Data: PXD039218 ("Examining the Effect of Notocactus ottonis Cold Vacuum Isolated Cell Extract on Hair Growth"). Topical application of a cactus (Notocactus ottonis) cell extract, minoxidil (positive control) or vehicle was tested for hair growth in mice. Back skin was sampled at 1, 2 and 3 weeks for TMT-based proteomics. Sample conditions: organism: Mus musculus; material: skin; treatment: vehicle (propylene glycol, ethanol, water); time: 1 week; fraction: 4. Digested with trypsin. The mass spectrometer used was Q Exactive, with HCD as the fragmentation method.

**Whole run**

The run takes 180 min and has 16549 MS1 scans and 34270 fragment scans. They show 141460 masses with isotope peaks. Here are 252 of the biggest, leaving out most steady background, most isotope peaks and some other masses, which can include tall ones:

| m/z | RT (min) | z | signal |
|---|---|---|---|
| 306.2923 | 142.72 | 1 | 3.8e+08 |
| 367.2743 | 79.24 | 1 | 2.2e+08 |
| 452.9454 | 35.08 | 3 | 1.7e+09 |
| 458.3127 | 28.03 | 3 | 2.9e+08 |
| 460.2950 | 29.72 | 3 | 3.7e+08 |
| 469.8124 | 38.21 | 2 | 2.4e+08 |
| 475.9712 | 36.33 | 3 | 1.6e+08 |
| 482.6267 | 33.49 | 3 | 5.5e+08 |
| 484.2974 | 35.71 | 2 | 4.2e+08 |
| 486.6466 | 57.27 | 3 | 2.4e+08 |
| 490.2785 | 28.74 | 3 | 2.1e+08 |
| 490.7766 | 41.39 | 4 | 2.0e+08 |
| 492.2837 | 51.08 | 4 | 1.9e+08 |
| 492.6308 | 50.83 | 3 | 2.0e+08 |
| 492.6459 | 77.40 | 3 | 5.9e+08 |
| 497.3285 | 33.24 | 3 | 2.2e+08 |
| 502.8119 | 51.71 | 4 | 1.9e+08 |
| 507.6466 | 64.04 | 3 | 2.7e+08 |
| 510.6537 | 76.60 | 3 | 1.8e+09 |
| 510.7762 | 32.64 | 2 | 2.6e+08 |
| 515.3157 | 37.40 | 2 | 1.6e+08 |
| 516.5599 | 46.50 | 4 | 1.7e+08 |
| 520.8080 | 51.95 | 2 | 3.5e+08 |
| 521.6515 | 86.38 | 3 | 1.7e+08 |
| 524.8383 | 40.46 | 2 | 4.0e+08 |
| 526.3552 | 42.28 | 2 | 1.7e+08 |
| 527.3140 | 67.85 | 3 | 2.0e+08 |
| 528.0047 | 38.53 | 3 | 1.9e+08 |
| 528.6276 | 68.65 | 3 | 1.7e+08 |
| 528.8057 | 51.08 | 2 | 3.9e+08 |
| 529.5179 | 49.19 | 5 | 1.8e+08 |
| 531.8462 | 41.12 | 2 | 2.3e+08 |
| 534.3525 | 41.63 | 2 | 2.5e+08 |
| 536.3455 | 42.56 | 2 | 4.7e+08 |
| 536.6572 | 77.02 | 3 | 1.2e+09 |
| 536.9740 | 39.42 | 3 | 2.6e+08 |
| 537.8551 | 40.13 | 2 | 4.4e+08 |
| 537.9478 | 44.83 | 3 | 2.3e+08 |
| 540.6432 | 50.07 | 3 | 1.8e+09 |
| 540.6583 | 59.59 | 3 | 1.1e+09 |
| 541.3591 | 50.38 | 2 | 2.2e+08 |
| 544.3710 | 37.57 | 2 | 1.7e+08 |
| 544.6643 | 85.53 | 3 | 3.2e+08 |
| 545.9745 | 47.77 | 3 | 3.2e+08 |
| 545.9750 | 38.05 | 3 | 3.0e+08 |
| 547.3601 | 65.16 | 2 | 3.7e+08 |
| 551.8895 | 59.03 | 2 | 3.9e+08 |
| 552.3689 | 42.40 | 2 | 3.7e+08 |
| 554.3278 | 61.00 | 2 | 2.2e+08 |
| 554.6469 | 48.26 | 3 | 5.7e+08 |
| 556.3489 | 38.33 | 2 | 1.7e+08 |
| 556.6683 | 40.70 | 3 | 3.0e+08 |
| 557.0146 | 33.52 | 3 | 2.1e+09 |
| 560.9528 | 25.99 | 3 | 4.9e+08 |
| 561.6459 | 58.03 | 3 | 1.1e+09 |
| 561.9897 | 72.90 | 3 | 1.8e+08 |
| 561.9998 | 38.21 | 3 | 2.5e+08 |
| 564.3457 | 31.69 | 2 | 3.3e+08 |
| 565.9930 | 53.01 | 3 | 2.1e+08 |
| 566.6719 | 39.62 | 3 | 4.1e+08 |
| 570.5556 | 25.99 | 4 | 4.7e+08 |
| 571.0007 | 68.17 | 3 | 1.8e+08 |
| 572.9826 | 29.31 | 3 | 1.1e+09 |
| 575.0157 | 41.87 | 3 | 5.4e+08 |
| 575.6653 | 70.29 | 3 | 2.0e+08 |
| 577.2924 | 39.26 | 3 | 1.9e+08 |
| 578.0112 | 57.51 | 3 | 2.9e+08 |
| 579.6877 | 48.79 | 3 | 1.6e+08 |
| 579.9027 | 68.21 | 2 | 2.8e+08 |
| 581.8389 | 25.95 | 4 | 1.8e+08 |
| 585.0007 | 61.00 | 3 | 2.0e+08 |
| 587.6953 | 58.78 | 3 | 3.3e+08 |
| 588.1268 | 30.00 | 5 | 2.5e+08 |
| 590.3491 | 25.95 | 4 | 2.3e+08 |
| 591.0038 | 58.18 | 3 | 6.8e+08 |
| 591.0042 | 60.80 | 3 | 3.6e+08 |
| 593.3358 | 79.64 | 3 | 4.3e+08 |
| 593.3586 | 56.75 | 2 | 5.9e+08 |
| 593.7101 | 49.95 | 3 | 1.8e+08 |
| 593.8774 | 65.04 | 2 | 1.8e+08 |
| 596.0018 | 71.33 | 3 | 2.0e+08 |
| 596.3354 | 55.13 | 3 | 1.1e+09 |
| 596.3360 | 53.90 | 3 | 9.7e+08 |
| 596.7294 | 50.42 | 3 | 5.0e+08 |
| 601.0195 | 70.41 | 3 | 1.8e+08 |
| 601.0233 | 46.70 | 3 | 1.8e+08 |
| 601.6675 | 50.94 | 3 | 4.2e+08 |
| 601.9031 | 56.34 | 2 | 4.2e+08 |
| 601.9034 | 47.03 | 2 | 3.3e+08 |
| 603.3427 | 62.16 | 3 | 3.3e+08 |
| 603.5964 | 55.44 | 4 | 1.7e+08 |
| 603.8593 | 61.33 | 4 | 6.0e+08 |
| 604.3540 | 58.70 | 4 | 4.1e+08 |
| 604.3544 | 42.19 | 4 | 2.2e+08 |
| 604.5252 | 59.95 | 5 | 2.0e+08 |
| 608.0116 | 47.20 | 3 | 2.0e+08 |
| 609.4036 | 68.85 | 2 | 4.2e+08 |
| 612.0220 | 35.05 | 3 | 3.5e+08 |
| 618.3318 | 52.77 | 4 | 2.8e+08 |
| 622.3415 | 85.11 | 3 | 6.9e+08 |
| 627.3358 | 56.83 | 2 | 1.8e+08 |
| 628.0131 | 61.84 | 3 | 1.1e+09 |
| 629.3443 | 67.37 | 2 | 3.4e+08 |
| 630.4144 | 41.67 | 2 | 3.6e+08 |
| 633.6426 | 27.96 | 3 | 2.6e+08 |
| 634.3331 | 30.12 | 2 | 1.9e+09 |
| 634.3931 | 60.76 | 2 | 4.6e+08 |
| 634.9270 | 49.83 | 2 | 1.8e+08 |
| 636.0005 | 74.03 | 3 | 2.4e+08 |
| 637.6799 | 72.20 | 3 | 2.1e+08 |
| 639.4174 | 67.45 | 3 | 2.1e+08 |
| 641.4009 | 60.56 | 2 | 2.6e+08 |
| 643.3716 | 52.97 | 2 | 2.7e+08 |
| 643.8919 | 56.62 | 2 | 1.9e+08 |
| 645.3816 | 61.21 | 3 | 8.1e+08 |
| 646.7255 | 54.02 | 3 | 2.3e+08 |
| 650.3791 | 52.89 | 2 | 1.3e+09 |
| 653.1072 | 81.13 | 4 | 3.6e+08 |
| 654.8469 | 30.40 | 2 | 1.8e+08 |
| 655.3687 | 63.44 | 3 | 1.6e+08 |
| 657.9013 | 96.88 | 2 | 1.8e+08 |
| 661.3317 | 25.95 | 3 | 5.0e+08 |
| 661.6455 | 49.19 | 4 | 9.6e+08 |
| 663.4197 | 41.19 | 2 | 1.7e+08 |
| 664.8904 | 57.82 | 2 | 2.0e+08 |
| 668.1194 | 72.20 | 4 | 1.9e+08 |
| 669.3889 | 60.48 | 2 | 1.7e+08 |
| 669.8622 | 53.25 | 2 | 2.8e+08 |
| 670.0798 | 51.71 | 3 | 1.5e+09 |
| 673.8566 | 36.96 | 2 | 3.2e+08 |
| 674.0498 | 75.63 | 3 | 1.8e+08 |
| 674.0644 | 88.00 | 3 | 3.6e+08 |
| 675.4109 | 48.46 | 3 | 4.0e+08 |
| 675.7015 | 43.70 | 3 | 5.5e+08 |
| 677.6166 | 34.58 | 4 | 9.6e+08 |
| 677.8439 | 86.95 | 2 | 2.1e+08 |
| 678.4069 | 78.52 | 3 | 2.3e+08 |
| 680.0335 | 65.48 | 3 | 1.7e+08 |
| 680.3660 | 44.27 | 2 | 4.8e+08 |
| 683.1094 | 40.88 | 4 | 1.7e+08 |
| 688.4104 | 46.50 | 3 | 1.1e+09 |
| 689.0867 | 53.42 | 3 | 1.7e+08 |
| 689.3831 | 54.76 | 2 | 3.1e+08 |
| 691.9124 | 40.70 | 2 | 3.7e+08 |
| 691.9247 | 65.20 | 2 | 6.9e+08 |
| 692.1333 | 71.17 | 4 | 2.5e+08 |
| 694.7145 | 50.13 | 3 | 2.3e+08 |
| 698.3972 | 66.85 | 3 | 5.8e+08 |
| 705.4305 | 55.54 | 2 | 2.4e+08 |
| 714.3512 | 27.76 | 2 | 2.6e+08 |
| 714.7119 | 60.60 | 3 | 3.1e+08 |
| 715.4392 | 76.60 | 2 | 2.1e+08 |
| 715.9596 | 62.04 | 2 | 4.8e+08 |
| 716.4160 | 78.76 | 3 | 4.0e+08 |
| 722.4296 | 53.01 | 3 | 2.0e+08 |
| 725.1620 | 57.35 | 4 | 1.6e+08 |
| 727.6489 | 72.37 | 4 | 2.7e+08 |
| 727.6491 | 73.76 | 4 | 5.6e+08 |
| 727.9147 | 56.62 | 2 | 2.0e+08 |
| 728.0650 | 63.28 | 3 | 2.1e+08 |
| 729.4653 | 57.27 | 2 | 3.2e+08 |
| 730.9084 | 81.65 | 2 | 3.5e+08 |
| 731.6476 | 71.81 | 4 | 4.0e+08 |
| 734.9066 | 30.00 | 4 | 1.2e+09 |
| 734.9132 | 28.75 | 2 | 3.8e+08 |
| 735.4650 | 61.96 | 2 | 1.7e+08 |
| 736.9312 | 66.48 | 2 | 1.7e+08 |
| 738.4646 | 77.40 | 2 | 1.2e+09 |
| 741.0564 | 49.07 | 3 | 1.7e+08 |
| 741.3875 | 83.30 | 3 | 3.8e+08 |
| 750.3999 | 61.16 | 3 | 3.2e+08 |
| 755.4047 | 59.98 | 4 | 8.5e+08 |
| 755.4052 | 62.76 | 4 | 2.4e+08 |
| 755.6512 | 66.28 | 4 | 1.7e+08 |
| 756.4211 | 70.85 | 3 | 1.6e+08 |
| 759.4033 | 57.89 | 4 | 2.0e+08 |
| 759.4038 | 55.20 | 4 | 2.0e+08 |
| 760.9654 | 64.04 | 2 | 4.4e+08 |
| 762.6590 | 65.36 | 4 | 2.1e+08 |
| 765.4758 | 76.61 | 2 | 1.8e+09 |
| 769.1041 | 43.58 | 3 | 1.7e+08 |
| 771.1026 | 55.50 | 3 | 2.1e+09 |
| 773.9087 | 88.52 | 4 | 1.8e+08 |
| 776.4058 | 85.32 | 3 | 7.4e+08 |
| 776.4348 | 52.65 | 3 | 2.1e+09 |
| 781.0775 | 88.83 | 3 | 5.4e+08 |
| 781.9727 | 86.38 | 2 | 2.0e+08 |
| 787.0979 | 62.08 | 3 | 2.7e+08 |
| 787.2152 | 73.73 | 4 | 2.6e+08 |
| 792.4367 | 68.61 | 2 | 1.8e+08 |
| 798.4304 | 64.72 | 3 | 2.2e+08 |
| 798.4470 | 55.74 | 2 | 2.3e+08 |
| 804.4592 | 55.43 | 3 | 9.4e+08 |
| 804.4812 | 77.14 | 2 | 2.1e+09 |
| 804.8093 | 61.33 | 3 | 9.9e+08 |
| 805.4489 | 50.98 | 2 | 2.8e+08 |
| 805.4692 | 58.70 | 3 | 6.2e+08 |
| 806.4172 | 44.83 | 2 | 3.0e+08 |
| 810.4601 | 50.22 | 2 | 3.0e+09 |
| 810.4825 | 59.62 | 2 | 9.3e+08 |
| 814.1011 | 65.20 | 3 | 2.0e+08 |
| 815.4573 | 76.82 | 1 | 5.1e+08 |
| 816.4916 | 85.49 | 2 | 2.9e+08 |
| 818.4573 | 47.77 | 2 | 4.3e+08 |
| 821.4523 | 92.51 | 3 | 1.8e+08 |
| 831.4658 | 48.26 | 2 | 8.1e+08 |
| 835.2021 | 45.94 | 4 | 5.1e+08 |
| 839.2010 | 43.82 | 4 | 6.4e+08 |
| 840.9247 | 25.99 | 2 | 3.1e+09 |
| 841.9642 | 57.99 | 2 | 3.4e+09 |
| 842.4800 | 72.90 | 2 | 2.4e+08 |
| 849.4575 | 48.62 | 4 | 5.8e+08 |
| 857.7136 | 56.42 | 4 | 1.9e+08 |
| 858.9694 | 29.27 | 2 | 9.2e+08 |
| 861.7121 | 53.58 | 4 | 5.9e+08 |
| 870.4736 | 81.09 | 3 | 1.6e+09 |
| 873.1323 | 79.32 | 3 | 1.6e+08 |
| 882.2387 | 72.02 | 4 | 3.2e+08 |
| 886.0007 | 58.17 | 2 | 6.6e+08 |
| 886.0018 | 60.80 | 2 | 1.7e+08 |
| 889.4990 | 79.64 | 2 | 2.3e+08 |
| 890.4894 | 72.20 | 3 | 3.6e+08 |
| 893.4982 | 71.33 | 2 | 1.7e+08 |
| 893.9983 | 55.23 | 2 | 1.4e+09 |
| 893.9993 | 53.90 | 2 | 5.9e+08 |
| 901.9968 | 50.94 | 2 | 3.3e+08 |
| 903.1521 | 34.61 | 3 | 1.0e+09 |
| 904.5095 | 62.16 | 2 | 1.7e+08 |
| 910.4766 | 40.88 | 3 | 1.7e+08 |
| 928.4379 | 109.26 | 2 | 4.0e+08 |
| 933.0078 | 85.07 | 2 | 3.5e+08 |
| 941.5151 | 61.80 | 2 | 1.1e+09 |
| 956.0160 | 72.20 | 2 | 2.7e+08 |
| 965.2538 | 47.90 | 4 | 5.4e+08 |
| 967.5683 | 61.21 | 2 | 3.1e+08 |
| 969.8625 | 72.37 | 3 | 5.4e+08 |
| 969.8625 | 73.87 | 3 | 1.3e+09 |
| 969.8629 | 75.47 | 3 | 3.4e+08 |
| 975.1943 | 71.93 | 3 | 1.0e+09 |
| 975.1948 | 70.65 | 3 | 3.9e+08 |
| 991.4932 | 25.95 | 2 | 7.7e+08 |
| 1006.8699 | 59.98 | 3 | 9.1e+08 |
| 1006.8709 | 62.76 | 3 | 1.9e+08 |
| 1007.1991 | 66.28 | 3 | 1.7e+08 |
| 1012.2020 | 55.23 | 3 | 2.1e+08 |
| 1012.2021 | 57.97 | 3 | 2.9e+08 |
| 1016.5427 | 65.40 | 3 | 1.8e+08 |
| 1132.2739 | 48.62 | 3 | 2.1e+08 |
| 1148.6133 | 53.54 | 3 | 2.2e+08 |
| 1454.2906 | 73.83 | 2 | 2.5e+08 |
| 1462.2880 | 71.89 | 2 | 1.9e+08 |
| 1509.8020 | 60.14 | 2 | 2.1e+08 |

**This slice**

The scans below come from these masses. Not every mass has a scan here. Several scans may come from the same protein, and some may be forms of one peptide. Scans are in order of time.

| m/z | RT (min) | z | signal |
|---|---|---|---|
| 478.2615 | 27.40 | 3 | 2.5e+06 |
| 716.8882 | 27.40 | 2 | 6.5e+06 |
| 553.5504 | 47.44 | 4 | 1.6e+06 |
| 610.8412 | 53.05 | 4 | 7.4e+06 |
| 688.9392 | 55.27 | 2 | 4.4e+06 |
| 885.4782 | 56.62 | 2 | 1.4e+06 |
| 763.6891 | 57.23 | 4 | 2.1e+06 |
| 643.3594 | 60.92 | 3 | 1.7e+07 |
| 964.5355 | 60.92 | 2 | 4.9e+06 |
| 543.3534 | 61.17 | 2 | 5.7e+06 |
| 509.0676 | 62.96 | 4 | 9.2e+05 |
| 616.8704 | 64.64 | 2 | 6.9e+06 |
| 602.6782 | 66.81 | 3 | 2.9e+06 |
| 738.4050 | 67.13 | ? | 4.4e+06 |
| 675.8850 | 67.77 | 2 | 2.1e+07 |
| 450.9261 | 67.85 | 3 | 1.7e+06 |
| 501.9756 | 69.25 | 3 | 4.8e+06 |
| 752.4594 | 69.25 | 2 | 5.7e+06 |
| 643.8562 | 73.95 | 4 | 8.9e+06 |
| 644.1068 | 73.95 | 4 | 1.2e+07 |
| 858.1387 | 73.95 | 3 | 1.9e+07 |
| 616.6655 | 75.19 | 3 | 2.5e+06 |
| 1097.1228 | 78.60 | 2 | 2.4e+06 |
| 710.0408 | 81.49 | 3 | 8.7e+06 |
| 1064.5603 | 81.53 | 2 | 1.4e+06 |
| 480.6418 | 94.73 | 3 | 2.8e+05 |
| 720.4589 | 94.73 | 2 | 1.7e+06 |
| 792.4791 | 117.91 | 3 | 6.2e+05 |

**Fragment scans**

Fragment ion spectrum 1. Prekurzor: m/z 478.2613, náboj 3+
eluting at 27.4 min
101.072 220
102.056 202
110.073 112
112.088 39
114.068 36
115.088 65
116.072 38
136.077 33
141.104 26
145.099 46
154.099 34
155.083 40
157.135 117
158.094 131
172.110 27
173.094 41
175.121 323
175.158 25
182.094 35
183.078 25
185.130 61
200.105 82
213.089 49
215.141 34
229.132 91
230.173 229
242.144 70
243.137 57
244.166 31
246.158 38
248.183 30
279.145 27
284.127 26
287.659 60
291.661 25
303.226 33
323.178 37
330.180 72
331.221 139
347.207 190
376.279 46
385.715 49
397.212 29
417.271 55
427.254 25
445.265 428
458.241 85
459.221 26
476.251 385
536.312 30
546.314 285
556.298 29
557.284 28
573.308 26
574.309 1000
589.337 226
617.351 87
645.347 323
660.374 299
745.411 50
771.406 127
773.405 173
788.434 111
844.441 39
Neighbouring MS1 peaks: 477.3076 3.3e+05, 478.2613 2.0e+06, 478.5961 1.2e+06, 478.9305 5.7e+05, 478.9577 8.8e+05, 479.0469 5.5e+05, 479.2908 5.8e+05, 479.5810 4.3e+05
Proposed sequence: [TMT6plex]-TNEAQAIETAR
Confidence in the match: 0.99
Annotation: 574.309 b3, 445.265 b2, 476.251 y4, 175.121 y1, 645.347 b4, 660.374 y6, 546.314 a3, 230.173 tag ion, 589.337 y5, 101.072 immonium Q, 102.056 immonium E, 347.207 y3, 773.405 b5, 331.221 b1, 158.094 y1-NH3, 771.406 y7-NH3, 157.135 int. AI-CO, 788.434 y7, 229.132 y2-NH3, 617.351 a4, 458.241 y4-H2O, 200.105 int. AQ, 330.180 y3-NH3, 185.130 int. AI, 243.137 int. IE, 417.271 a2, 745.411 a5, 385.715 y7-H2O^2, 145.099 int. TA-CO, 173.094 int. TA, 155.083 int. TA-H2O, 844.441 b6, 112.088 immonium R-NH3, 246.158 y2, 215.141 int. IE-CO, 303.226 a1, 556.298 b3-H2O, 557.284 b3-NH3, 172.110 int. AQ-CO, 459.221 y4-NH3, 427.254 b2-H2O

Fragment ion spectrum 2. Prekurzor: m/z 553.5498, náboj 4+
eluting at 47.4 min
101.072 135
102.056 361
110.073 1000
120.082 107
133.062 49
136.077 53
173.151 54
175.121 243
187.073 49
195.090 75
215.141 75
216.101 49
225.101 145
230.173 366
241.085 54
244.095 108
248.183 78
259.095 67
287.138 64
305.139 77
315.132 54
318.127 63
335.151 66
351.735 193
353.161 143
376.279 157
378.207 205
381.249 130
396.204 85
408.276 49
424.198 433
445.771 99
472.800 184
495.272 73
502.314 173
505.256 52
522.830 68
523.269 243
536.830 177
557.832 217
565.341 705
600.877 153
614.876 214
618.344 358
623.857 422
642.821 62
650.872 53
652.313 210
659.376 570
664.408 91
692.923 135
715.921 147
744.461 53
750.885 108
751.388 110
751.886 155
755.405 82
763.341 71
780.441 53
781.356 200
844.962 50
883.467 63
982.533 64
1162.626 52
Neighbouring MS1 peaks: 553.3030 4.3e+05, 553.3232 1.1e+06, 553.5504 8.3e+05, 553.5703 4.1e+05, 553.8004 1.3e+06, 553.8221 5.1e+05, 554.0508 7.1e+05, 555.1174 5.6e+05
Proposed sequence: HSQAVEELADQLEQTK[TMT6plex]R
Confidence in the match: 0.99
Annotation: 110.073 immonium H, 659.376 y9^2, 424.198 b4, 623.857 y8^2, 230.173 tag ion, 102.056 immonium E, 523.269 b5, 175.121 y1, 557.832 y7-NH3^2, 652.313 b6, 781.356 b7, 502.314 y6^2, 715.921 y10^2, 225.101 b2, 353.161 b3, 101.072 immonium Q, 381.249 y4^2, 244.095 int. DQ, 445.771 y5^2, 396.204 a4, 495.272 a5, 763.341 b7-H2O, 259.095 int. EE, 335.151 b3-H2O, 287.138 int. SQA, 241.085 int. EE-H2O, 315.132 int. ADQ, 744.461 y4-NH3, 780.441 y11^2, 505.256 b5-H2O, 844.962 y12^2, 216.101 int. SQ, 187.073 int. AD

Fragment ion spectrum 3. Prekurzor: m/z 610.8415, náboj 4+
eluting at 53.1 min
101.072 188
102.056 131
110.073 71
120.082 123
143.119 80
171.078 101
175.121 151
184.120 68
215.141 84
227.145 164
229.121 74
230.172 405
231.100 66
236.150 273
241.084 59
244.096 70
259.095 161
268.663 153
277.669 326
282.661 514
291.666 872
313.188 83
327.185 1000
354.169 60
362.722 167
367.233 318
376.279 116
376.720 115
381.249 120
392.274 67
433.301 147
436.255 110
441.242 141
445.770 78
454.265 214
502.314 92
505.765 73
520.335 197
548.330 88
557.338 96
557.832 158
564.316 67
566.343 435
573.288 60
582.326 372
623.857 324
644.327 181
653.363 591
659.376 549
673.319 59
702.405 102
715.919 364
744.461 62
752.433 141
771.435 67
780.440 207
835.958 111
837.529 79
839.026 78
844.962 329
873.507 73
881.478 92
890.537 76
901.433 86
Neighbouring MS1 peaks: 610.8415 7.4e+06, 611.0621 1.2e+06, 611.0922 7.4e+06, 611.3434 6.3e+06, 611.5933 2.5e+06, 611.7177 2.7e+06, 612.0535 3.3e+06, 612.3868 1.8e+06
Compared with scan 2, this peptide measures about 229.17 Da heavier. Shared peaks include scan 2's y4^2, y5^2, y6^2, y8^2, y9^2, y10^2, y11^2 and y12^2. Moved by the same mass: scan 2's b2 to 454.265, b3 to 582.326, b4 to 653.363, b5 to 752.433, b6 to 881.478.
Proposed sequence: [TMT6plex]-HSQAVEELADQLEQTK[TMT6plex]R
Confidence in the match: 0.99
Annotation: 327.185 b4^2, 291.666 b3^2, 653.363 b4, 659.376 y9^2, 282.661 b3-H2O^2, 566.343 y7^2, 230.172 tag ion, 582.326 b3, 715.919 y10^2, 844.962 y12^2, 623.857 y8^2, 367.233 b1, 454.265 b2, 780.440 y11^2, 101.072 immonium Q, 259.095 int. EE, 557.832 y7-NH3^2, 175.121 y1, 752.433 b5, 441.242 b6^2, 102.056 immonium E, 381.249 y4^2, 376.720 b5^2, 835.958 y12-H2O^2, 436.255 b2-H2O, 557.338 y7-H2O^2, 502.314 y6^2, 881.478 b6, 445.770 y5^2, 890.537 y5, 229.121 int. VE, 505.765 b7^2, 873.507 y5-NH3, 110.073 immonium H, 244.096 int. DQ, 184.120 b1^2, 564.316 b3-H2O, 771.435 y11-H2O^2, 231.100 int. EE-CO, 744.461 y4-NH3, 241.084 int. EE-H2O

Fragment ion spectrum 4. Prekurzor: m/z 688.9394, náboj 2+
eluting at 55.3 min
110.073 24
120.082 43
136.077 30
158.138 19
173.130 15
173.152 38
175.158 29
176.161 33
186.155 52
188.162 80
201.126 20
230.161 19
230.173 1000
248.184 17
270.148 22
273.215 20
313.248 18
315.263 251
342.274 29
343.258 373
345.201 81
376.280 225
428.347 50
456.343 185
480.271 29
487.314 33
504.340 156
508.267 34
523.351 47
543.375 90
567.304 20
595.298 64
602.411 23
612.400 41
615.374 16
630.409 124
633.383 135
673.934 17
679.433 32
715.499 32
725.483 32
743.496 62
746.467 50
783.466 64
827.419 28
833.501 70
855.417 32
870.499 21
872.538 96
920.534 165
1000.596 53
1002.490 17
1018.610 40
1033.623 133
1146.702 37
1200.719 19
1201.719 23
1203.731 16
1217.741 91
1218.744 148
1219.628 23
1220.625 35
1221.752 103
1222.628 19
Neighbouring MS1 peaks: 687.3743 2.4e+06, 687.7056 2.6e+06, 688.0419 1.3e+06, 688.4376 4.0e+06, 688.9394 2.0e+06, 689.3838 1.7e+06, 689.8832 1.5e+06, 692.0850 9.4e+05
Proposed sequence: not identified

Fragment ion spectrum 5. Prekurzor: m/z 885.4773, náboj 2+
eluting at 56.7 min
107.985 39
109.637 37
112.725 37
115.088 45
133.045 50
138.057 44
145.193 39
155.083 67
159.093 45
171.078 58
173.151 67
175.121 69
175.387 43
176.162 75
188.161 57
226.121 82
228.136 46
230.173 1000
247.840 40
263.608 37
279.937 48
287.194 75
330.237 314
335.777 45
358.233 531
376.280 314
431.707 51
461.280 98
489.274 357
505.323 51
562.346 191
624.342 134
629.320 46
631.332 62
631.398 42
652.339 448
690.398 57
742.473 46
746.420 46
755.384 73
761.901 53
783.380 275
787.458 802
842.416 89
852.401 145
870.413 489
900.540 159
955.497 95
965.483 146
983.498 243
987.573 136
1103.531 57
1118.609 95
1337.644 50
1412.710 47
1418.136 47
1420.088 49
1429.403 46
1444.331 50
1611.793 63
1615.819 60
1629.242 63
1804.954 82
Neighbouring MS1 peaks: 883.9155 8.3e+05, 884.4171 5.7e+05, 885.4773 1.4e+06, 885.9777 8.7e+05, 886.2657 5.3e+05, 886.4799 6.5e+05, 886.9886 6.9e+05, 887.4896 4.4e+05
Proposed sequence: [TMT6plex]-QMYMSLPQGEK[TMT6plex]
Confidence in the match: 0.99
Annotation: 230.173 tag ion, 787.458 y5, 358.233 b1, 870.413 b5, 652.339 b3, 489.274 b2, 376.280 y1, 330.237 a1, 783.380 b4, 983.498 b6, 562.346 y3, 900.540 y6, 965.483 b6-H2O, 852.401 b5-H2O, 987.573 y7, 624.342 a3, 461.280 a2, 1118.609 y8, 955.497 a6, 842.416 a5, 226.121 int. PQ, 755.384 a4, 690.398 y4, 505.323 y2

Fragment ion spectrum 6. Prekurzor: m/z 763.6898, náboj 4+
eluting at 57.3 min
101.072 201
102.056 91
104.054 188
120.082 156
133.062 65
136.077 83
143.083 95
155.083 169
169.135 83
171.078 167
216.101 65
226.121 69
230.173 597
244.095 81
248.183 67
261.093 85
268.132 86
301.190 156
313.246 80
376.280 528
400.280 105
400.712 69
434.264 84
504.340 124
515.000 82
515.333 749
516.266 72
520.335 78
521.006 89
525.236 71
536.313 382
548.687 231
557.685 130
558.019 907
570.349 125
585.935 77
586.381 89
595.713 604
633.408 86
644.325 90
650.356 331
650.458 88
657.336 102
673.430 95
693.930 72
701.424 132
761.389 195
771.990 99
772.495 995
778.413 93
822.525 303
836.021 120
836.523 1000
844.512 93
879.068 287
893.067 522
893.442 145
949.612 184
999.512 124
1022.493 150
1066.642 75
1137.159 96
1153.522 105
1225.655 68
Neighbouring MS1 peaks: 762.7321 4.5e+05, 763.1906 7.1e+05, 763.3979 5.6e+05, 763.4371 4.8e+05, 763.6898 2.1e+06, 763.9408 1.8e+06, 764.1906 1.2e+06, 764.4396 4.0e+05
Proposed sequence: [TMT6plex]-LK[TMT6plex]K[TMT6plex]LEEDQIIMEDQNC[Carbamidomethyl]K[TMT6plex] with an M+1 precursor
Confidence in the match: 0.99
Annotation: 836.523 b8^2, 772.495 b7^2, 558.019 b8^3, 515.333 b7^3, 595.713 b9^3, 230.173 tag ion, 376.280 y1, 893.067 b9^2, 536.313 y2, 650.356 y3, 101.072 immonium Q, 761.389 y4-NH3, 104.054 immonium M, 949.612 b10^2, 1022.493 y6, 893.442 y5, 1153.522 y7, 1137.159 b13^2, 778.413 y4, 102.056 immonium E, 650.458 b5^2, 633.408 b10^3, 261.093 int. ME, 244.095 int. DQ, 585.935 b4^2, 216.101 int. DQ-CO

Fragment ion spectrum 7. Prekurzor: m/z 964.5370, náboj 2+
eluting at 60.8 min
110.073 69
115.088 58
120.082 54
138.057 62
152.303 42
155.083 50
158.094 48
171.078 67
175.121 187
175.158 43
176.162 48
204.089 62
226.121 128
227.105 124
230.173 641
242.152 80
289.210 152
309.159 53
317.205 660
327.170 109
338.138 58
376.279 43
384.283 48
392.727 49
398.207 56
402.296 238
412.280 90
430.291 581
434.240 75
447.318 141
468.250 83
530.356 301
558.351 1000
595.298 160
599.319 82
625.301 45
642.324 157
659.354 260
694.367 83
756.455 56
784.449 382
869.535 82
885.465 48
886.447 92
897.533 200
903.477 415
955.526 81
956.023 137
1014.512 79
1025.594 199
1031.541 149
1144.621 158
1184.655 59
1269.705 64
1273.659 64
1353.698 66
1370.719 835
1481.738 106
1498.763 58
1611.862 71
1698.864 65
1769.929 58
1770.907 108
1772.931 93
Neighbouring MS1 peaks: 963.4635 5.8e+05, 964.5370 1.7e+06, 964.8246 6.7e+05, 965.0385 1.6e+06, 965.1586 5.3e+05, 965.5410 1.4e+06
Proposed sequence: [TMT6plex]-SLQPEIQPFPQTASR
Confidence in the match: 0.99
Annotation: 558.351 b3, 1370.719 y12, 317.205 b1, 230.173 tag ion, 430.291 b2, 903.477 y8, 784.449 b5, 530.356 a3, 659.354 y6, 402.296 a2, 897.533 b6, 1025.594 b7, 175.121 y1, 1144.621 y10, 642.324 y6-NH3, 289.210 a1, 1031.541 y9, 956.023 precursor-NH3^2, 226.121 int. QP, 227.105 int. PE, 327.170 int. PQT, 886.447 y8-NH3, 412.280 b2-H2O, 468.250 int. LQPE, 869.535 a6, 955.526 precursor-H2O^2, 242.152 int. LQ, 1014.512 y9-NH3, 434.240 y4, 1611.862 y14, 1353.698 y12-NH3, 1273.659 y11, 398.207 int. PQTA, 756.455 a5, 120.082 immonium F, 309.159 int. PQT-H2O, 885.465 y8-H2O, 158.094 y1-NH3

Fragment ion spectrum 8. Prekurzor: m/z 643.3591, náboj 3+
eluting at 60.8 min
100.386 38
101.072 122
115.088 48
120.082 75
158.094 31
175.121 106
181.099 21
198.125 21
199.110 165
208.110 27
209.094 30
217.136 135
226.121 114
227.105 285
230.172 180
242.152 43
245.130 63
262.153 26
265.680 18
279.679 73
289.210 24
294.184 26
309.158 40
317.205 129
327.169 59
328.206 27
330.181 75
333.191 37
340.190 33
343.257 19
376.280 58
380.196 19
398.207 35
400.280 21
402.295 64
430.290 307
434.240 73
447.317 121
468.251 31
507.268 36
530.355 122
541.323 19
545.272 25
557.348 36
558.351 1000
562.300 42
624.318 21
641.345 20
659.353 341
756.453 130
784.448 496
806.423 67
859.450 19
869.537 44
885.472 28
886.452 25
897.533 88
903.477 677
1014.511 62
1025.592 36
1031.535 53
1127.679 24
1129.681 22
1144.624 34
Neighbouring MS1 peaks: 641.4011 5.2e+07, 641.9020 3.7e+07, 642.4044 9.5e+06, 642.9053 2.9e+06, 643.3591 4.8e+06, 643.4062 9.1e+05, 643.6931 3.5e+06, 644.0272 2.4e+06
Same neutral mass as scan 7, at another charge and at about the same time. Recurring here: that scan's b6, b7, y1, y4, y6, y8, y9 and y10.
Proposed sequence: [TMT6plex]-SLQPEIQPFPQTASR
Confidence in the match: 0.99
Annotation: 558.351 b3, 903.477 y8, 784.448 b5, 659.353 y6, 430.290 b2, 227.105 int. PE, 230.172 tag ion, 199.110 int. PE-CO, 756.453 a5, 317.205 b1, 101.072 immonium Q, 530.355 a3, 226.121 int. QP, 175.121 y1, 897.533 b6, 330.181 y6^2, 120.082 immonium F, 434.240 y4, 806.423 y7, 402.295 a2, 245.130 y2-NH3, 1014.511 y9-NH3, 327.169 int. PQT, 1031.535 y9, 869.537 a6, 242.152 int. LQ, 562.300 y5, 309.158 int. PQT-H2O, 333.191 y3, 507.268 y9-H2O^2, 1025.592 b7, 398.207 int. PQTA, 1144.624 y10, 340.190 int. PEI, 158.094 y1-NH3, 468.251 int. LQPE, 209.094 int. PE-H2O, 885.472 y8-H2O, 262.153 y2, 886.452 y8-NH3, 545.272 y5-NH3, 289.210 a1, 198.125 int. QP-CO, 641.345 y6-H2O, 541.323 b3-NH3

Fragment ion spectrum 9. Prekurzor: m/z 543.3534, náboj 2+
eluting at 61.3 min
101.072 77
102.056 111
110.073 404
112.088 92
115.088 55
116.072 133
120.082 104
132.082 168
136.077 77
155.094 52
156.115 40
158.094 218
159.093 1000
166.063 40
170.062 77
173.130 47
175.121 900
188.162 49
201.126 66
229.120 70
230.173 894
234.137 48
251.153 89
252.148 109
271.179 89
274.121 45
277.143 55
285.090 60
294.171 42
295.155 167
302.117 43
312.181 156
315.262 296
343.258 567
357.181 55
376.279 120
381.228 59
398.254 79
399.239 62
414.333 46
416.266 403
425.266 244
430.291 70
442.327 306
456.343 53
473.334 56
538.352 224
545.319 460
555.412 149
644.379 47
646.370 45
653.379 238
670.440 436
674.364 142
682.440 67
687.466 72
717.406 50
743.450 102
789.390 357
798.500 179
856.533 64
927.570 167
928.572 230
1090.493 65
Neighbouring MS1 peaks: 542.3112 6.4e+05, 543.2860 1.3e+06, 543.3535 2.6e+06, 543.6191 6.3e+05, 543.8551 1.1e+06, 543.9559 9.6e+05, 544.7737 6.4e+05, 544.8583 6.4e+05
Proposed sequence: [TMT6plex]-LVLDQLR
Confidence in the match: 0.99
Annotation: 175.121 y1, 230.173 tag ion, 343.258 b1, 670.440 b4, 416.266 y3, 442.327 b2, 315.262 a1, 158.094 y1-NH3, 798.500 b5, 555.412 b3, 743.450 y6, 112.088 immonium R-NH3, 271.179 y2-NH3, 398.254 y3-H2O, 101.072 immonium Q, 399.239 y3-NH3, 357.181 int. LDQ, 644.379 y5, 414.333 a2
Probably co-isolated: [TMT6plex]-ISDEDWDIIHR/3 at m/z 543.29, with 312.181 y2, 425.266 y3, 430.291 b2, 538.352 y4, 545.319 b3, 653.379 y5, 674.364 b4, 789.390 b5, 1090.493 b7

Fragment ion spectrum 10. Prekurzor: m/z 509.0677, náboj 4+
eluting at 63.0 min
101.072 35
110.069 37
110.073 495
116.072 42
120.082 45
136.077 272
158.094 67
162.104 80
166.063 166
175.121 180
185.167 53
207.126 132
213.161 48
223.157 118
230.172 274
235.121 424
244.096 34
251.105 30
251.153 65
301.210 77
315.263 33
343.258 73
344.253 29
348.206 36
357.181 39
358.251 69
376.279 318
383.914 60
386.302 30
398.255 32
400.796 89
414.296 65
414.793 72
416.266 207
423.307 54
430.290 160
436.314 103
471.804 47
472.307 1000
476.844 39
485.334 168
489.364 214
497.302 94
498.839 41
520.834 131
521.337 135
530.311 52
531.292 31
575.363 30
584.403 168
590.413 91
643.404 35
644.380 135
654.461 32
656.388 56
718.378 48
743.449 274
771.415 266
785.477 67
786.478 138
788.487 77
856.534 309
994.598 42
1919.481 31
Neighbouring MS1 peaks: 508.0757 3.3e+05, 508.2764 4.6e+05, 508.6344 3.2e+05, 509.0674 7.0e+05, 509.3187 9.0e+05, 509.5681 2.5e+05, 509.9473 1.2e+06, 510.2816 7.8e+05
Compared with scan 9, this peptide measures about 947.55 Da heavier. Shared peaks include that scan's y1, y3, y5 and y6.
Proposed sequence: [TMT6plex]-AGK[TMT6plex]LDPHLVLDQLR
Confidence in the match: 0.99
Annotation: 472.307 b5^2, 110.073 immonium H, 856.534 y7, 230.172 tag ion, 743.449 y6, 416.266 y3, 175.121 y1, 521.337 b6^2 M+1, 644.380 y5, 520.834 b6^2, 497.302 y8^2, 301.210 b1, 414.793 b4^2, 358.251 b3^2, 158.094 y1-NH3, 357.181 int. LDQ, 348.206 int. PHL, 101.072 immonium Q, 643.404 int. GK[TMT6plex]LD, 398.255 y3-H2O, 531.292 y4

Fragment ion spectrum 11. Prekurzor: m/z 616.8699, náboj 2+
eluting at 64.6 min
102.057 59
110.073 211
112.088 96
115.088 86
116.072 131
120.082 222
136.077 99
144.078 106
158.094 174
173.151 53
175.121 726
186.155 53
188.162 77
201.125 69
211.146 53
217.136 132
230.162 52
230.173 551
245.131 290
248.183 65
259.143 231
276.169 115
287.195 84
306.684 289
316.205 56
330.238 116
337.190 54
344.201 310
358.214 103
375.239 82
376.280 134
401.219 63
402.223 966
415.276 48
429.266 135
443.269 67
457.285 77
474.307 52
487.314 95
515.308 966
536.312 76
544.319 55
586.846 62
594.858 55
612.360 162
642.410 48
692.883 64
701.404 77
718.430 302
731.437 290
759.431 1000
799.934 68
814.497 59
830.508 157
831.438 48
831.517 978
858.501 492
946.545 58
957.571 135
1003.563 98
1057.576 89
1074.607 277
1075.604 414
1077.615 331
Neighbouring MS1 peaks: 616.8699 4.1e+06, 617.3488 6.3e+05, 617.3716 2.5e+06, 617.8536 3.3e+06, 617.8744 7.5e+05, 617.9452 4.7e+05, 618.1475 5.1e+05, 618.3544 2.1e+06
Proposed sequence: [TMT6plex]-GDLPFVVTR
Confidence in the match: 0.99
Annotation: 759.431 b5, 831.517 y7, 402.223 b2, 515.308 b3, 175.121 y1, 230.173 tag ion, 858.501 b6, 344.201 int. PFV, 718.430 y6, 245.131 int. PF, 731.437 a5, 259.143 y2-NH3, 120.082 immonium F, 158.094 y1-NH3, 612.360 b4, 830.508 a6, 957.571 b7, 217.136 int. PF-CO, 276.169 y2, 358.214 y3-NH3, 112.088 immonium R-NH3, 487.314 a3, 287.195 b1, 375.239 y3, 701.404 y6-NH3, 457.285 y4-NH3, 201.125 int. VT, 443.269 int. PFVV, 814.497 y7-NH3, 946.545 y8, 544.319 int. PFVVT, 211.146 int. LP, 474.307 y4

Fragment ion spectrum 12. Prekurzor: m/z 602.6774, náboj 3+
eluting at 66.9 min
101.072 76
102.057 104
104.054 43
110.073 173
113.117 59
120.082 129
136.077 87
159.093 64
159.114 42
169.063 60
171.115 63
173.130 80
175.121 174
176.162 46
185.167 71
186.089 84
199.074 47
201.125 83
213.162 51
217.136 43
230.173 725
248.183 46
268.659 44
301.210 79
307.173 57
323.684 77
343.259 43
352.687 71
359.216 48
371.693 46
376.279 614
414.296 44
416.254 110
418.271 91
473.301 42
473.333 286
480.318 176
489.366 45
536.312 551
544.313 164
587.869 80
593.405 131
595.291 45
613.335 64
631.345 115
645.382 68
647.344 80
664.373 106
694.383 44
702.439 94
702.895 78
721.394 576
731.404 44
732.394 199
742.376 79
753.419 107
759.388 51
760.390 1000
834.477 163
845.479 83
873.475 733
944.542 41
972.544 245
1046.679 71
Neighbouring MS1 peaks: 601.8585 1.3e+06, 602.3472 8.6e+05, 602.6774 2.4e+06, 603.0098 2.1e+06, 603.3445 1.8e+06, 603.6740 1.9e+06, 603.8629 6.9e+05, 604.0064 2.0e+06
Proposed sequence: [TMT6plex]-WQSEIVIGQC[Carbamidomethyl]K[TMT6plex]
Confidence in the match: 0.99
Annotation: 760.390 b4, 873.475 b5, 230.173 tag ion, 376.279 y1, 721.394 y4, 536.312 y2, 972.544 b6, 732.394 a4, 544.313 b2, 834.477 y5, 631.345 b3, 416.254 b1, 664.373 y3, 102.057 immonium E, 186.089 int. GQ, 845.479 a5, 647.344 y3-NH3, 742.376 b4-H2O, 101.072 immonium Q, 352.687 y4-NH3^2, 185.167 int. IV-CO, 613.335 b3-H2O, 159.093 immonium W, 171.115 int. IG, 213.162 int. IV, 268.659 y2^2

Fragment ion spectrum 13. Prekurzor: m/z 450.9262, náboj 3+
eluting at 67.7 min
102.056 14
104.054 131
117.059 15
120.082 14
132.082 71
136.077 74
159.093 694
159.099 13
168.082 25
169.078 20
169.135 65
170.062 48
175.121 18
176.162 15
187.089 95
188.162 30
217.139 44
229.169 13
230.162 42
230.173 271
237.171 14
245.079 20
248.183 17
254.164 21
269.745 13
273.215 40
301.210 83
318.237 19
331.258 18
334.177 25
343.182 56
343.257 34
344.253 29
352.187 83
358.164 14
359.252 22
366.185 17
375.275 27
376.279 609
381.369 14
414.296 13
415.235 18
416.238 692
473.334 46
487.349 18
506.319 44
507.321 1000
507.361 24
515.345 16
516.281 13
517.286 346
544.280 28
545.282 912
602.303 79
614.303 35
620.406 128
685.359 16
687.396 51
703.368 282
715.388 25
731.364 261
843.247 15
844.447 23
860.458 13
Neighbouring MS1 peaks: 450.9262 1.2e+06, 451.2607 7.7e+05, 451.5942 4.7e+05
Proposed sequence: [TMT6plex]-ADEWLMK[TMT6plex]
Confidence in the match: 0.99
Annotation: 507.321 y2, 545.282 b3, 159.093 immonium W, 416.238 b2, 376.279 y1, 517.286 a3, 703.368 a4, 230.173 tag ion, 731.364 b4, 104.054 immonium M, 620.406 y3, 301.210 b1, 273.215 a1, 844.447 b5, 359.252 y1-NH3, 254.164 y2^2, 245.079 int. DE, 102.056 immonium E

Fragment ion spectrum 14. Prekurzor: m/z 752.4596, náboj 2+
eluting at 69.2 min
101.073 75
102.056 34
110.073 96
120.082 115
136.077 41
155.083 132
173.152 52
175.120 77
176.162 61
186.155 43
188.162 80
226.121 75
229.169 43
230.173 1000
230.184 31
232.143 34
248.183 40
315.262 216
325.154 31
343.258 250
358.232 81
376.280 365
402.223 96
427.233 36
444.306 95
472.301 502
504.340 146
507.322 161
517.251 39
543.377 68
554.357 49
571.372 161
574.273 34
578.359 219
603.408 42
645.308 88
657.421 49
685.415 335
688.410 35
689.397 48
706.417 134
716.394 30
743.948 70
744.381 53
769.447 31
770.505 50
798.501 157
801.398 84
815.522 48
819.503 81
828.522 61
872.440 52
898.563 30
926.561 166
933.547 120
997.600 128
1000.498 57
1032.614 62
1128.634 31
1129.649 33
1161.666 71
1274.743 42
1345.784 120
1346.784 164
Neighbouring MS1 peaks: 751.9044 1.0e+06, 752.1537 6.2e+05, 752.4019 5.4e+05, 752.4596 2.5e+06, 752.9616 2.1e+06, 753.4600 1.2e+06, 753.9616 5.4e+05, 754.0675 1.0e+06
Proposed sequence: [TMT6plex]-LEVNLQAMK[TMT6plex]
Confidence in the match: 0.99
Annotation: 230.173 tag ion, 472.301 b2, 376.280 y1, 685.415 b4, 343.258 b1, 578.359 y3, 315.262 a1, 926.561 b6, 571.372 b3, 507.322 y2, 798.501 b5, 706.417 y4, 997.600 b7, 933.547 y6, 444.306 a2, 819.503 y5, 101.073 immonium Q, 1161.666 y8, 743.948 precursor-NH3^2, 543.377 a3, 1032.614 y7, 770.505 a5, 657.421 a4, 689.397 y4-NH3, 427.233 int. NLQA, 688.410 y4-H2O, 102.056 immonium E, 1128.634 b8, 898.563 a6

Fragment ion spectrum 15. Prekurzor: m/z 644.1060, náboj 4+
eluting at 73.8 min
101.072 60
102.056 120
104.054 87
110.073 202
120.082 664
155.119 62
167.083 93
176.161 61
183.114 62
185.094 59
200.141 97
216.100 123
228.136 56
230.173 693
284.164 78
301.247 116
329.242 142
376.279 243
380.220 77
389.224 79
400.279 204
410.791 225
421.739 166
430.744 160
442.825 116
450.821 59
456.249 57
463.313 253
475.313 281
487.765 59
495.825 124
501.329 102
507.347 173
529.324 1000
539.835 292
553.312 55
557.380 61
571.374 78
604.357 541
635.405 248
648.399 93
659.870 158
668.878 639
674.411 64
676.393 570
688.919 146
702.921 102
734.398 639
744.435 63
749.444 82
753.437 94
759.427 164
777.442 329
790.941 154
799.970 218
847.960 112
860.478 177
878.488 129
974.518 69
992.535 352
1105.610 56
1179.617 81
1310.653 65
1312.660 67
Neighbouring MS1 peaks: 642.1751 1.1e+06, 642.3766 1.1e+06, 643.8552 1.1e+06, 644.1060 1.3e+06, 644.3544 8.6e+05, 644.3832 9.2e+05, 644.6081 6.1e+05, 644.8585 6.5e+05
Proposed sequence: [TMT6plex]-VAEFTTNLMEEEEK[TMT6plex]SK[TMT6plex] with an M+1 precursor
Confidence in the match: 0.99
Annotation: 529.324 b3, 230.173 tag ion, 120.082 immonium F, 668.878 y7^2, 734.398 y8^2, 676.393 b4, 604.357 y6^2, 992.535 b7, 777.442 b5, 539.835 y5^2, 475.313 y4^2, 463.313 y2, 376.279 y1, 410.791 y3^2, 400.279 b2, 860.478 b6-H2O, 759.427 b5-H2O, 659.870 y7-H2O^2, 790.941 y9^2, 329.242 b1, 878.488 b6, 216.100 int. TN, 102.056 immonium E, 301.247 a1, 847.960 y10^2, 501.329 a3, 200.141 int. NL-CO, 648.399 a4, 104.054 immonium M, 749.444 a5, 974.518 b7-H2O, 1105.610 b8, 228.136 int. NL

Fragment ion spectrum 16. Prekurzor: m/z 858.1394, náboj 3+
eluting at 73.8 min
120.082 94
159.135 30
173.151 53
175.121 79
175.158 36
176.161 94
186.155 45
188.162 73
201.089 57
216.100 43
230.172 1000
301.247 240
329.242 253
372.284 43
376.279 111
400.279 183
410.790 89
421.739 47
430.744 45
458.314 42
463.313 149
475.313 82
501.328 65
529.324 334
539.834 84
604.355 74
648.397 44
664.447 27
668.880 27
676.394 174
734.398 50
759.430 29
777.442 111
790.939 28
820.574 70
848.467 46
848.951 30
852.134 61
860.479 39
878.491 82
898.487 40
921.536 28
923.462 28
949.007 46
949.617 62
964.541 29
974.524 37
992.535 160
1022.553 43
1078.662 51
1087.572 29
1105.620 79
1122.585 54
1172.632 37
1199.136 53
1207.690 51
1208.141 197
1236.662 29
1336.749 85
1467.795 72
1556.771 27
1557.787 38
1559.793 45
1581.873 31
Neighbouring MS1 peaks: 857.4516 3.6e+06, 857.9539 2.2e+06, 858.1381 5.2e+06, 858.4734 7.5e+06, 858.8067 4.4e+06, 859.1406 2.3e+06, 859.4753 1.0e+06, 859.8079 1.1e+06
Proposed sequence: [TMT6plex]-VAEFTTNLMEEEEK[TMT6plex]SK[TMT6plex]
Confidence in the match: 0.99
Annotation: 230.172 tag ion, 529.324 b3, 329.242 b1, 301.247 a1, 400.279 b2, 676.394 b4, 992.535 b7, 463.313 y2, 376.279 y1, 777.442 b5, 120.082 immonium F, 410.790 y3^2, 1336.749 y7, 539.834 y5^2, 878.491 b6, 475.313 y4^2, 1105.620 b8, 604.355 y6^2, 1467.795 y8, 820.574 y3, 501.328 a3, 949.617 y4, 852.134 precursor-H2O^3, 201.089 int. AE, 1122.585 y15^2, 1078.662 y5, 734.398 y8^2, 949.007 y12^2, 648.397 a4, 1022.553 y13^2, 372.284 a2, 216.100 int. TN, 898.487 y11^2, 860.479 b6-H2O, 974.524 b7-H2O, 759.430 b5-H2O, 1236.662 b9, 964.541 a7, 790.939 y9^2, 668.880 y7^2

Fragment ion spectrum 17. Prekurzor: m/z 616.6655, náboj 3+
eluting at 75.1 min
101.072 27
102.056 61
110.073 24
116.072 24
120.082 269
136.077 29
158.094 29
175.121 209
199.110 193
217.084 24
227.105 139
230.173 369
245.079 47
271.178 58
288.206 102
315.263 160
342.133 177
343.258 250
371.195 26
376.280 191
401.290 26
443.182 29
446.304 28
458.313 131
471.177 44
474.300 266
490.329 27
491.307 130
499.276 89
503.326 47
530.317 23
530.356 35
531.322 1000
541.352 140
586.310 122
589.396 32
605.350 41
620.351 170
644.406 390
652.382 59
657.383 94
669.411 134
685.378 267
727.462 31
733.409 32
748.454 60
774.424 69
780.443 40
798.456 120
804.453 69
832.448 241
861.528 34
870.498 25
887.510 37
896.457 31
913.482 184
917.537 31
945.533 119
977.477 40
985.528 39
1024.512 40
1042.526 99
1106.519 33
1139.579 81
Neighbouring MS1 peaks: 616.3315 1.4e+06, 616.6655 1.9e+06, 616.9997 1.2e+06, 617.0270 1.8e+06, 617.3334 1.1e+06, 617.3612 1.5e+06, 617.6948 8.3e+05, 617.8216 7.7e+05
Proposed sequence: [TMT6plex]-IMGIPEDEQM[Oxidation]GLLR with an M+1 precursor
Confidence in the match: 0.99
Annotation: 531.322 b3, 644.406 b4, 230.173 tag ion, 474.300 b2, 343.258 b1, 175.121 y1, 199.110 int. PE-CO, 913.482 y8-CH4SO, 342.133 int. PED, 315.263 a1, 541.352 y5-CH4SO, 227.105 int. PE, 669.411 y6-CH4SO, 458.313 y4, 798.456 y7-CH4SO, 288.206 y2, 1042.526 y9-CH4SO, 1139.579 y10-CH4SO, 102.056 immonium E, 271.178 y2-NH3, 503.326 a3, 245.079 int. ED, 471.177 int. PEDE, 605.350 y5, 977.477 y8, 985.528 b7, 1106.519 y9, 733.409 y6, 158.094 y1-NH3, 446.304 a2, 101.072 immonium Q, 401.290 y3, 870.498 b6, 217.084 int. ED-CO

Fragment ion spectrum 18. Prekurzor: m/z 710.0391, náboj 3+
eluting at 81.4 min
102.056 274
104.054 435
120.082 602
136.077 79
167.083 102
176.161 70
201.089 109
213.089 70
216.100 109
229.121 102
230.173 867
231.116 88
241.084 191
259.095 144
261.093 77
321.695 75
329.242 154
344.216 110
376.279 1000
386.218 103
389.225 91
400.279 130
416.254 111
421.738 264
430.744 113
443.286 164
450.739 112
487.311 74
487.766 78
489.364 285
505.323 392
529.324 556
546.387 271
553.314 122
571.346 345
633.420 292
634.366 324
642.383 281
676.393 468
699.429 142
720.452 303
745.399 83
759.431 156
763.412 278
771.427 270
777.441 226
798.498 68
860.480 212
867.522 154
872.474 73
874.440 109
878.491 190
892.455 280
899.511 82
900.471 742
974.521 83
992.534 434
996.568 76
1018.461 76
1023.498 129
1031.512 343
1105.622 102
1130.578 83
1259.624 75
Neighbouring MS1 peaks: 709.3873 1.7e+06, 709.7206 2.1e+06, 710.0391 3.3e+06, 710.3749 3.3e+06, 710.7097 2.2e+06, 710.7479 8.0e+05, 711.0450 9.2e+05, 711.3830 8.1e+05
Compared with scan 16, this peptide measures about 444.30 Da lighter. Shared peaks include scan 16's b2, b3, b4, b5, b6, b7, b8 and y1. Moved by the same mass: that scan's y4 to 505.323 (y2 here), y5 to 634.366 (y3 here), y7 to 892.455 (y5 here), y8 to 1023.498 (y6 here).
Proposed sequence: [TMT6plex]-VAEFTTNLMEEEEK[TMT6plex]
Confidence in the match: 0.99
Annotation: 376.279 y1, 230.173 tag ion, 120.082 immonium F, 529.324 b3, 676.393 b4, 104.054 immonium M, 992.534 b7, 505.323 y2, 634.366 y3, 892.455 y5, 763.412 y4, 102.056 immonium E, 777.441 b5, 860.480 b6-H2O, 241.084 int. EE-H2O, 878.491 b6, 759.431 b5-H2O, 329.242 b1, 259.095 int. EE, 400.279 b2, 1023.498 y6, 874.440 y5-H2O, 201.089 int. AE, 216.100 int. TN, 1105.622 b8, 745.399 y4-H2O, 974.521 b7-H2O, 261.093 int. ME, 487.311 y2-H2O

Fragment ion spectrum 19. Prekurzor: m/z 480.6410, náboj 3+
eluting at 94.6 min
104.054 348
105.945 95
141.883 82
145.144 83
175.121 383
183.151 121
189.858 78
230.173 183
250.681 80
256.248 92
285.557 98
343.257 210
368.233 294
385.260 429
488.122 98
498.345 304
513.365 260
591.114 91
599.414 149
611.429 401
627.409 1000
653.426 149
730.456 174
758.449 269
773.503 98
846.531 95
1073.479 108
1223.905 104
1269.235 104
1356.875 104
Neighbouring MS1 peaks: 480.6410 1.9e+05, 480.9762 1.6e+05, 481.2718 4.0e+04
Proposed sequence: [TMT6plex]-LIGNMALLPLR
Confidence in the match: 0.99
Annotation: 627.409 b4, 385.260 y3, 611.429 y5, 175.121 y1, 104.054 immonium M, 498.345 y4, 368.233 y3-NH3, 758.449 b5, 513.365 b3, 343.257 b1, 230.173 tag ion, 730.456 a5, 599.414 a4

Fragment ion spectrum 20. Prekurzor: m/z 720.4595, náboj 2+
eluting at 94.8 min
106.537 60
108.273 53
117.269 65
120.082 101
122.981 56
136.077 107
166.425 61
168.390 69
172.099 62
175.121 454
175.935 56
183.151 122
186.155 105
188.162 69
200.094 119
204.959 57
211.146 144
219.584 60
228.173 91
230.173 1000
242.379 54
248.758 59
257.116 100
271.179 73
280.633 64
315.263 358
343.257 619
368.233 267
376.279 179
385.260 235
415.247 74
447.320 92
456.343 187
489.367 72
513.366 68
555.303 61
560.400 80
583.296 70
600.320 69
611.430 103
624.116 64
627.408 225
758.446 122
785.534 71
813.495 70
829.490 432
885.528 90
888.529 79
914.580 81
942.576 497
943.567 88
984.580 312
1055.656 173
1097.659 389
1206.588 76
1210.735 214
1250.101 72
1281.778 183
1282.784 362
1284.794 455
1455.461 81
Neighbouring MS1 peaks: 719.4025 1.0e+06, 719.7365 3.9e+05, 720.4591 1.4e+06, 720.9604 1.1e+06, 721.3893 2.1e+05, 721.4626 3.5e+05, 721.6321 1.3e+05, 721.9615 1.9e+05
The same neutral mass as scan 19, at another charge and at about the same time. Recurring here: scan 19's b1, b3, b4, b5, y1, y3 and y5.
Proposed sequence: [TMT6plex]-LIGNMALLPLR
Confidence in the match: 0.99
Annotation: 230.173 tag ion, 343.257 b1, 942.576 b7, 175.121 y1, 829.490 b6, 1097.659 y10, 315.263 a1, 984.580 y9, 368.233 y3-NH3, 385.260 y3, 627.408 b4, 456.343 b2, 1055.656 b8, 211.146 int. LP, 183.151 int. LP-CO, 758.446 b5, 611.430 y5, 914.580 a7, 271.179 y2-NH3, 513.366 b3

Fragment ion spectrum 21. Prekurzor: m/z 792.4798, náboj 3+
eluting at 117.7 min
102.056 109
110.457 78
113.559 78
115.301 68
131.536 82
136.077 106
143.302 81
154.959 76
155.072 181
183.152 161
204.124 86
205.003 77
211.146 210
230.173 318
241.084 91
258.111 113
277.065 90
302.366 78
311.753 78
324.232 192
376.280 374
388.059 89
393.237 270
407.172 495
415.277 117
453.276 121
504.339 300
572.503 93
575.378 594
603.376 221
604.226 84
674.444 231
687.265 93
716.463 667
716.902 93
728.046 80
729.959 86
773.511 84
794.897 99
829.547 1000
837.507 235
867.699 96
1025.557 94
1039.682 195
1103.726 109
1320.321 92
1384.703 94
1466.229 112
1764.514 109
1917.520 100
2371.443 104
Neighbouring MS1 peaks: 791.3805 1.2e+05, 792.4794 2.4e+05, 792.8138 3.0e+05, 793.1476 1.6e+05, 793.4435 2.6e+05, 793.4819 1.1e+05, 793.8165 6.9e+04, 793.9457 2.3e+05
Proposed sequence: [TMT6plex]-YPLLLPLLEQEYVAQK[TMT6plex]
Confidence in the match: 0.99
Annotation: 829.547 b5, 716.463 b4, 575.378 y3, 376.280 y1, 230.173 tag ion, 504.339 y2, 393.237 b1, 837.507 y5, 674.444 y4, 603.376 b3, 211.146 int. PL, 1039.682 b7, 324.232 int. PLL, 183.152 int. PL-CO, 453.276 int. PLLE, 258.111 int. EQ, 102.056 immonium E, 136.077 immonium Y, 716.902 y10-NH3^2

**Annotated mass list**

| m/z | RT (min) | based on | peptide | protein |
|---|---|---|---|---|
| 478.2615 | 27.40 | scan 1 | [TMT6plex]-TNEAQAIETAR | Ube2n |
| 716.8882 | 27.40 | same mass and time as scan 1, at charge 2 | [TMT6plex]-TNEAQAIETAR | Ube2n |
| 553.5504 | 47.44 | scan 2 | HSQAVEELADQLEQTK[TMT6plex]R | Myh9 |
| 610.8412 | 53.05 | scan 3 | [TMT6plex]-HSQAVEELADQLEQTK[TMT6plex]R | Myh9 |
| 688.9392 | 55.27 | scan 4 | not assigned | - |
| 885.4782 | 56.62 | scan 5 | [TMT6plex]-QMYMSLPQGEK[TMT6plex] | Glul |
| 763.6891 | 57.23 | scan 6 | [TMT6plex]-LK[TMT6plex]K[TMT6plex]LEEDQIIMEDQNC[Carbamidomethyl]K[TMT6plex] with an M+1 precursor | Myh9 |
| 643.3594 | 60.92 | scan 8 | [TMT6plex]-SLQPEIQPFPQTASR | Hrg |
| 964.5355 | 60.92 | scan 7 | [TMT6plex]-SLQPEIQPFPQTASR | Hrg |
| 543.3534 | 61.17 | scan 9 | [TMT6plex]-LVLDQLR | Myh9 (or a close relative) |
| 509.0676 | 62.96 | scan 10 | [TMT6plex]-AGK[TMT6plex]LDPHLVLDQLR | Myh9 (or a close relative) |
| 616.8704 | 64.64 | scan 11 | [TMT6plex]-GDLPFVVTR | Myh9 |
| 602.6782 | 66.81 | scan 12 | [TMT6plex]-WQSEIVIGQC[Carbamidomethyl]K[TMT6plex] | Hrg |
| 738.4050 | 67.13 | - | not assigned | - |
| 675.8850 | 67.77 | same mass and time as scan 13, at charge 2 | [TMT6plex]-ADEWLMK[TMT6plex] | Myh9 (or a close relative) |
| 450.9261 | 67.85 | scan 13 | [TMT6plex]-ADEWLMK[TMT6plex] | Myh9 (or a close relative) |
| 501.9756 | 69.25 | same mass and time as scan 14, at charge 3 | [TMT6plex]-LEVNLQAMK[TMT6plex] | Myh9 |
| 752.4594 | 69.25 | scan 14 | [TMT6plex]-LEVNLQAMK[TMT6plex] | Myh9 |
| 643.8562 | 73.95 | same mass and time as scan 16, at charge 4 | [TMT6plex]-VAEFTTNLMEEEEK[TMT6plex]SK[TMT6plex] | Myh9 |
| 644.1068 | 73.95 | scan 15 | [TMT6plex]-VAEFTTNLMEEEEK[TMT6plex]SK[TMT6plex] with an M+1 precursor | Myh9 |
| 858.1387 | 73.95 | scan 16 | [TMT6plex]-VAEFTTNLMEEEEK[TMT6plex]SK[TMT6plex] | Myh9 |
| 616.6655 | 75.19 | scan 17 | [TMT6plex]-IMGIPEDEQM[Oxidation]GLLR with an M+1 precursor | Myh9 |
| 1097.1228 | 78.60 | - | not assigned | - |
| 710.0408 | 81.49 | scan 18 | [TMT6plex]-VAEFTTNLMEEEEK[TMT6plex] | Myh9 |
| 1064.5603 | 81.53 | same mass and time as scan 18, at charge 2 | [TMT6plex]-VAEFTTNLMEEEEK[TMT6plex] | Myh9 |
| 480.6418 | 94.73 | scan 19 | [TMT6plex]-LIGNMALLPLR | Arpc3 |
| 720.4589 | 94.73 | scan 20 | [TMT6plex]-LIGNMALLPLR | Arpc3 |
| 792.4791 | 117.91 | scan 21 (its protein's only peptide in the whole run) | [TMT6plex]-YPLLLPLLEQEYVAQK[TMT6plex] | Sdr16c6 (rests on one peptide) |

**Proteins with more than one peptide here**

- Scans 2, 3, 6, 9, 10, 11, 13, 14, 15, 16, 17 and 18: 10 peptides of Myosin-9 (Myh9, Q8VDD5, Mus musculus). These scans cover residues 328-341, 581-587, 680-693, 973-989, 1001-1016, 1194-1210, 1558-1566 and 1924-1932 of its 1960 residues. 3 of the peptides could also come from a close relative.
- Scans 7, 8 and 12: 2 peptides of Histidine-rich glycoprotein (Hrg, Q9ESB3, Mus musculus). These scans cover residues 94-104 and 488-502 of its 525 residues.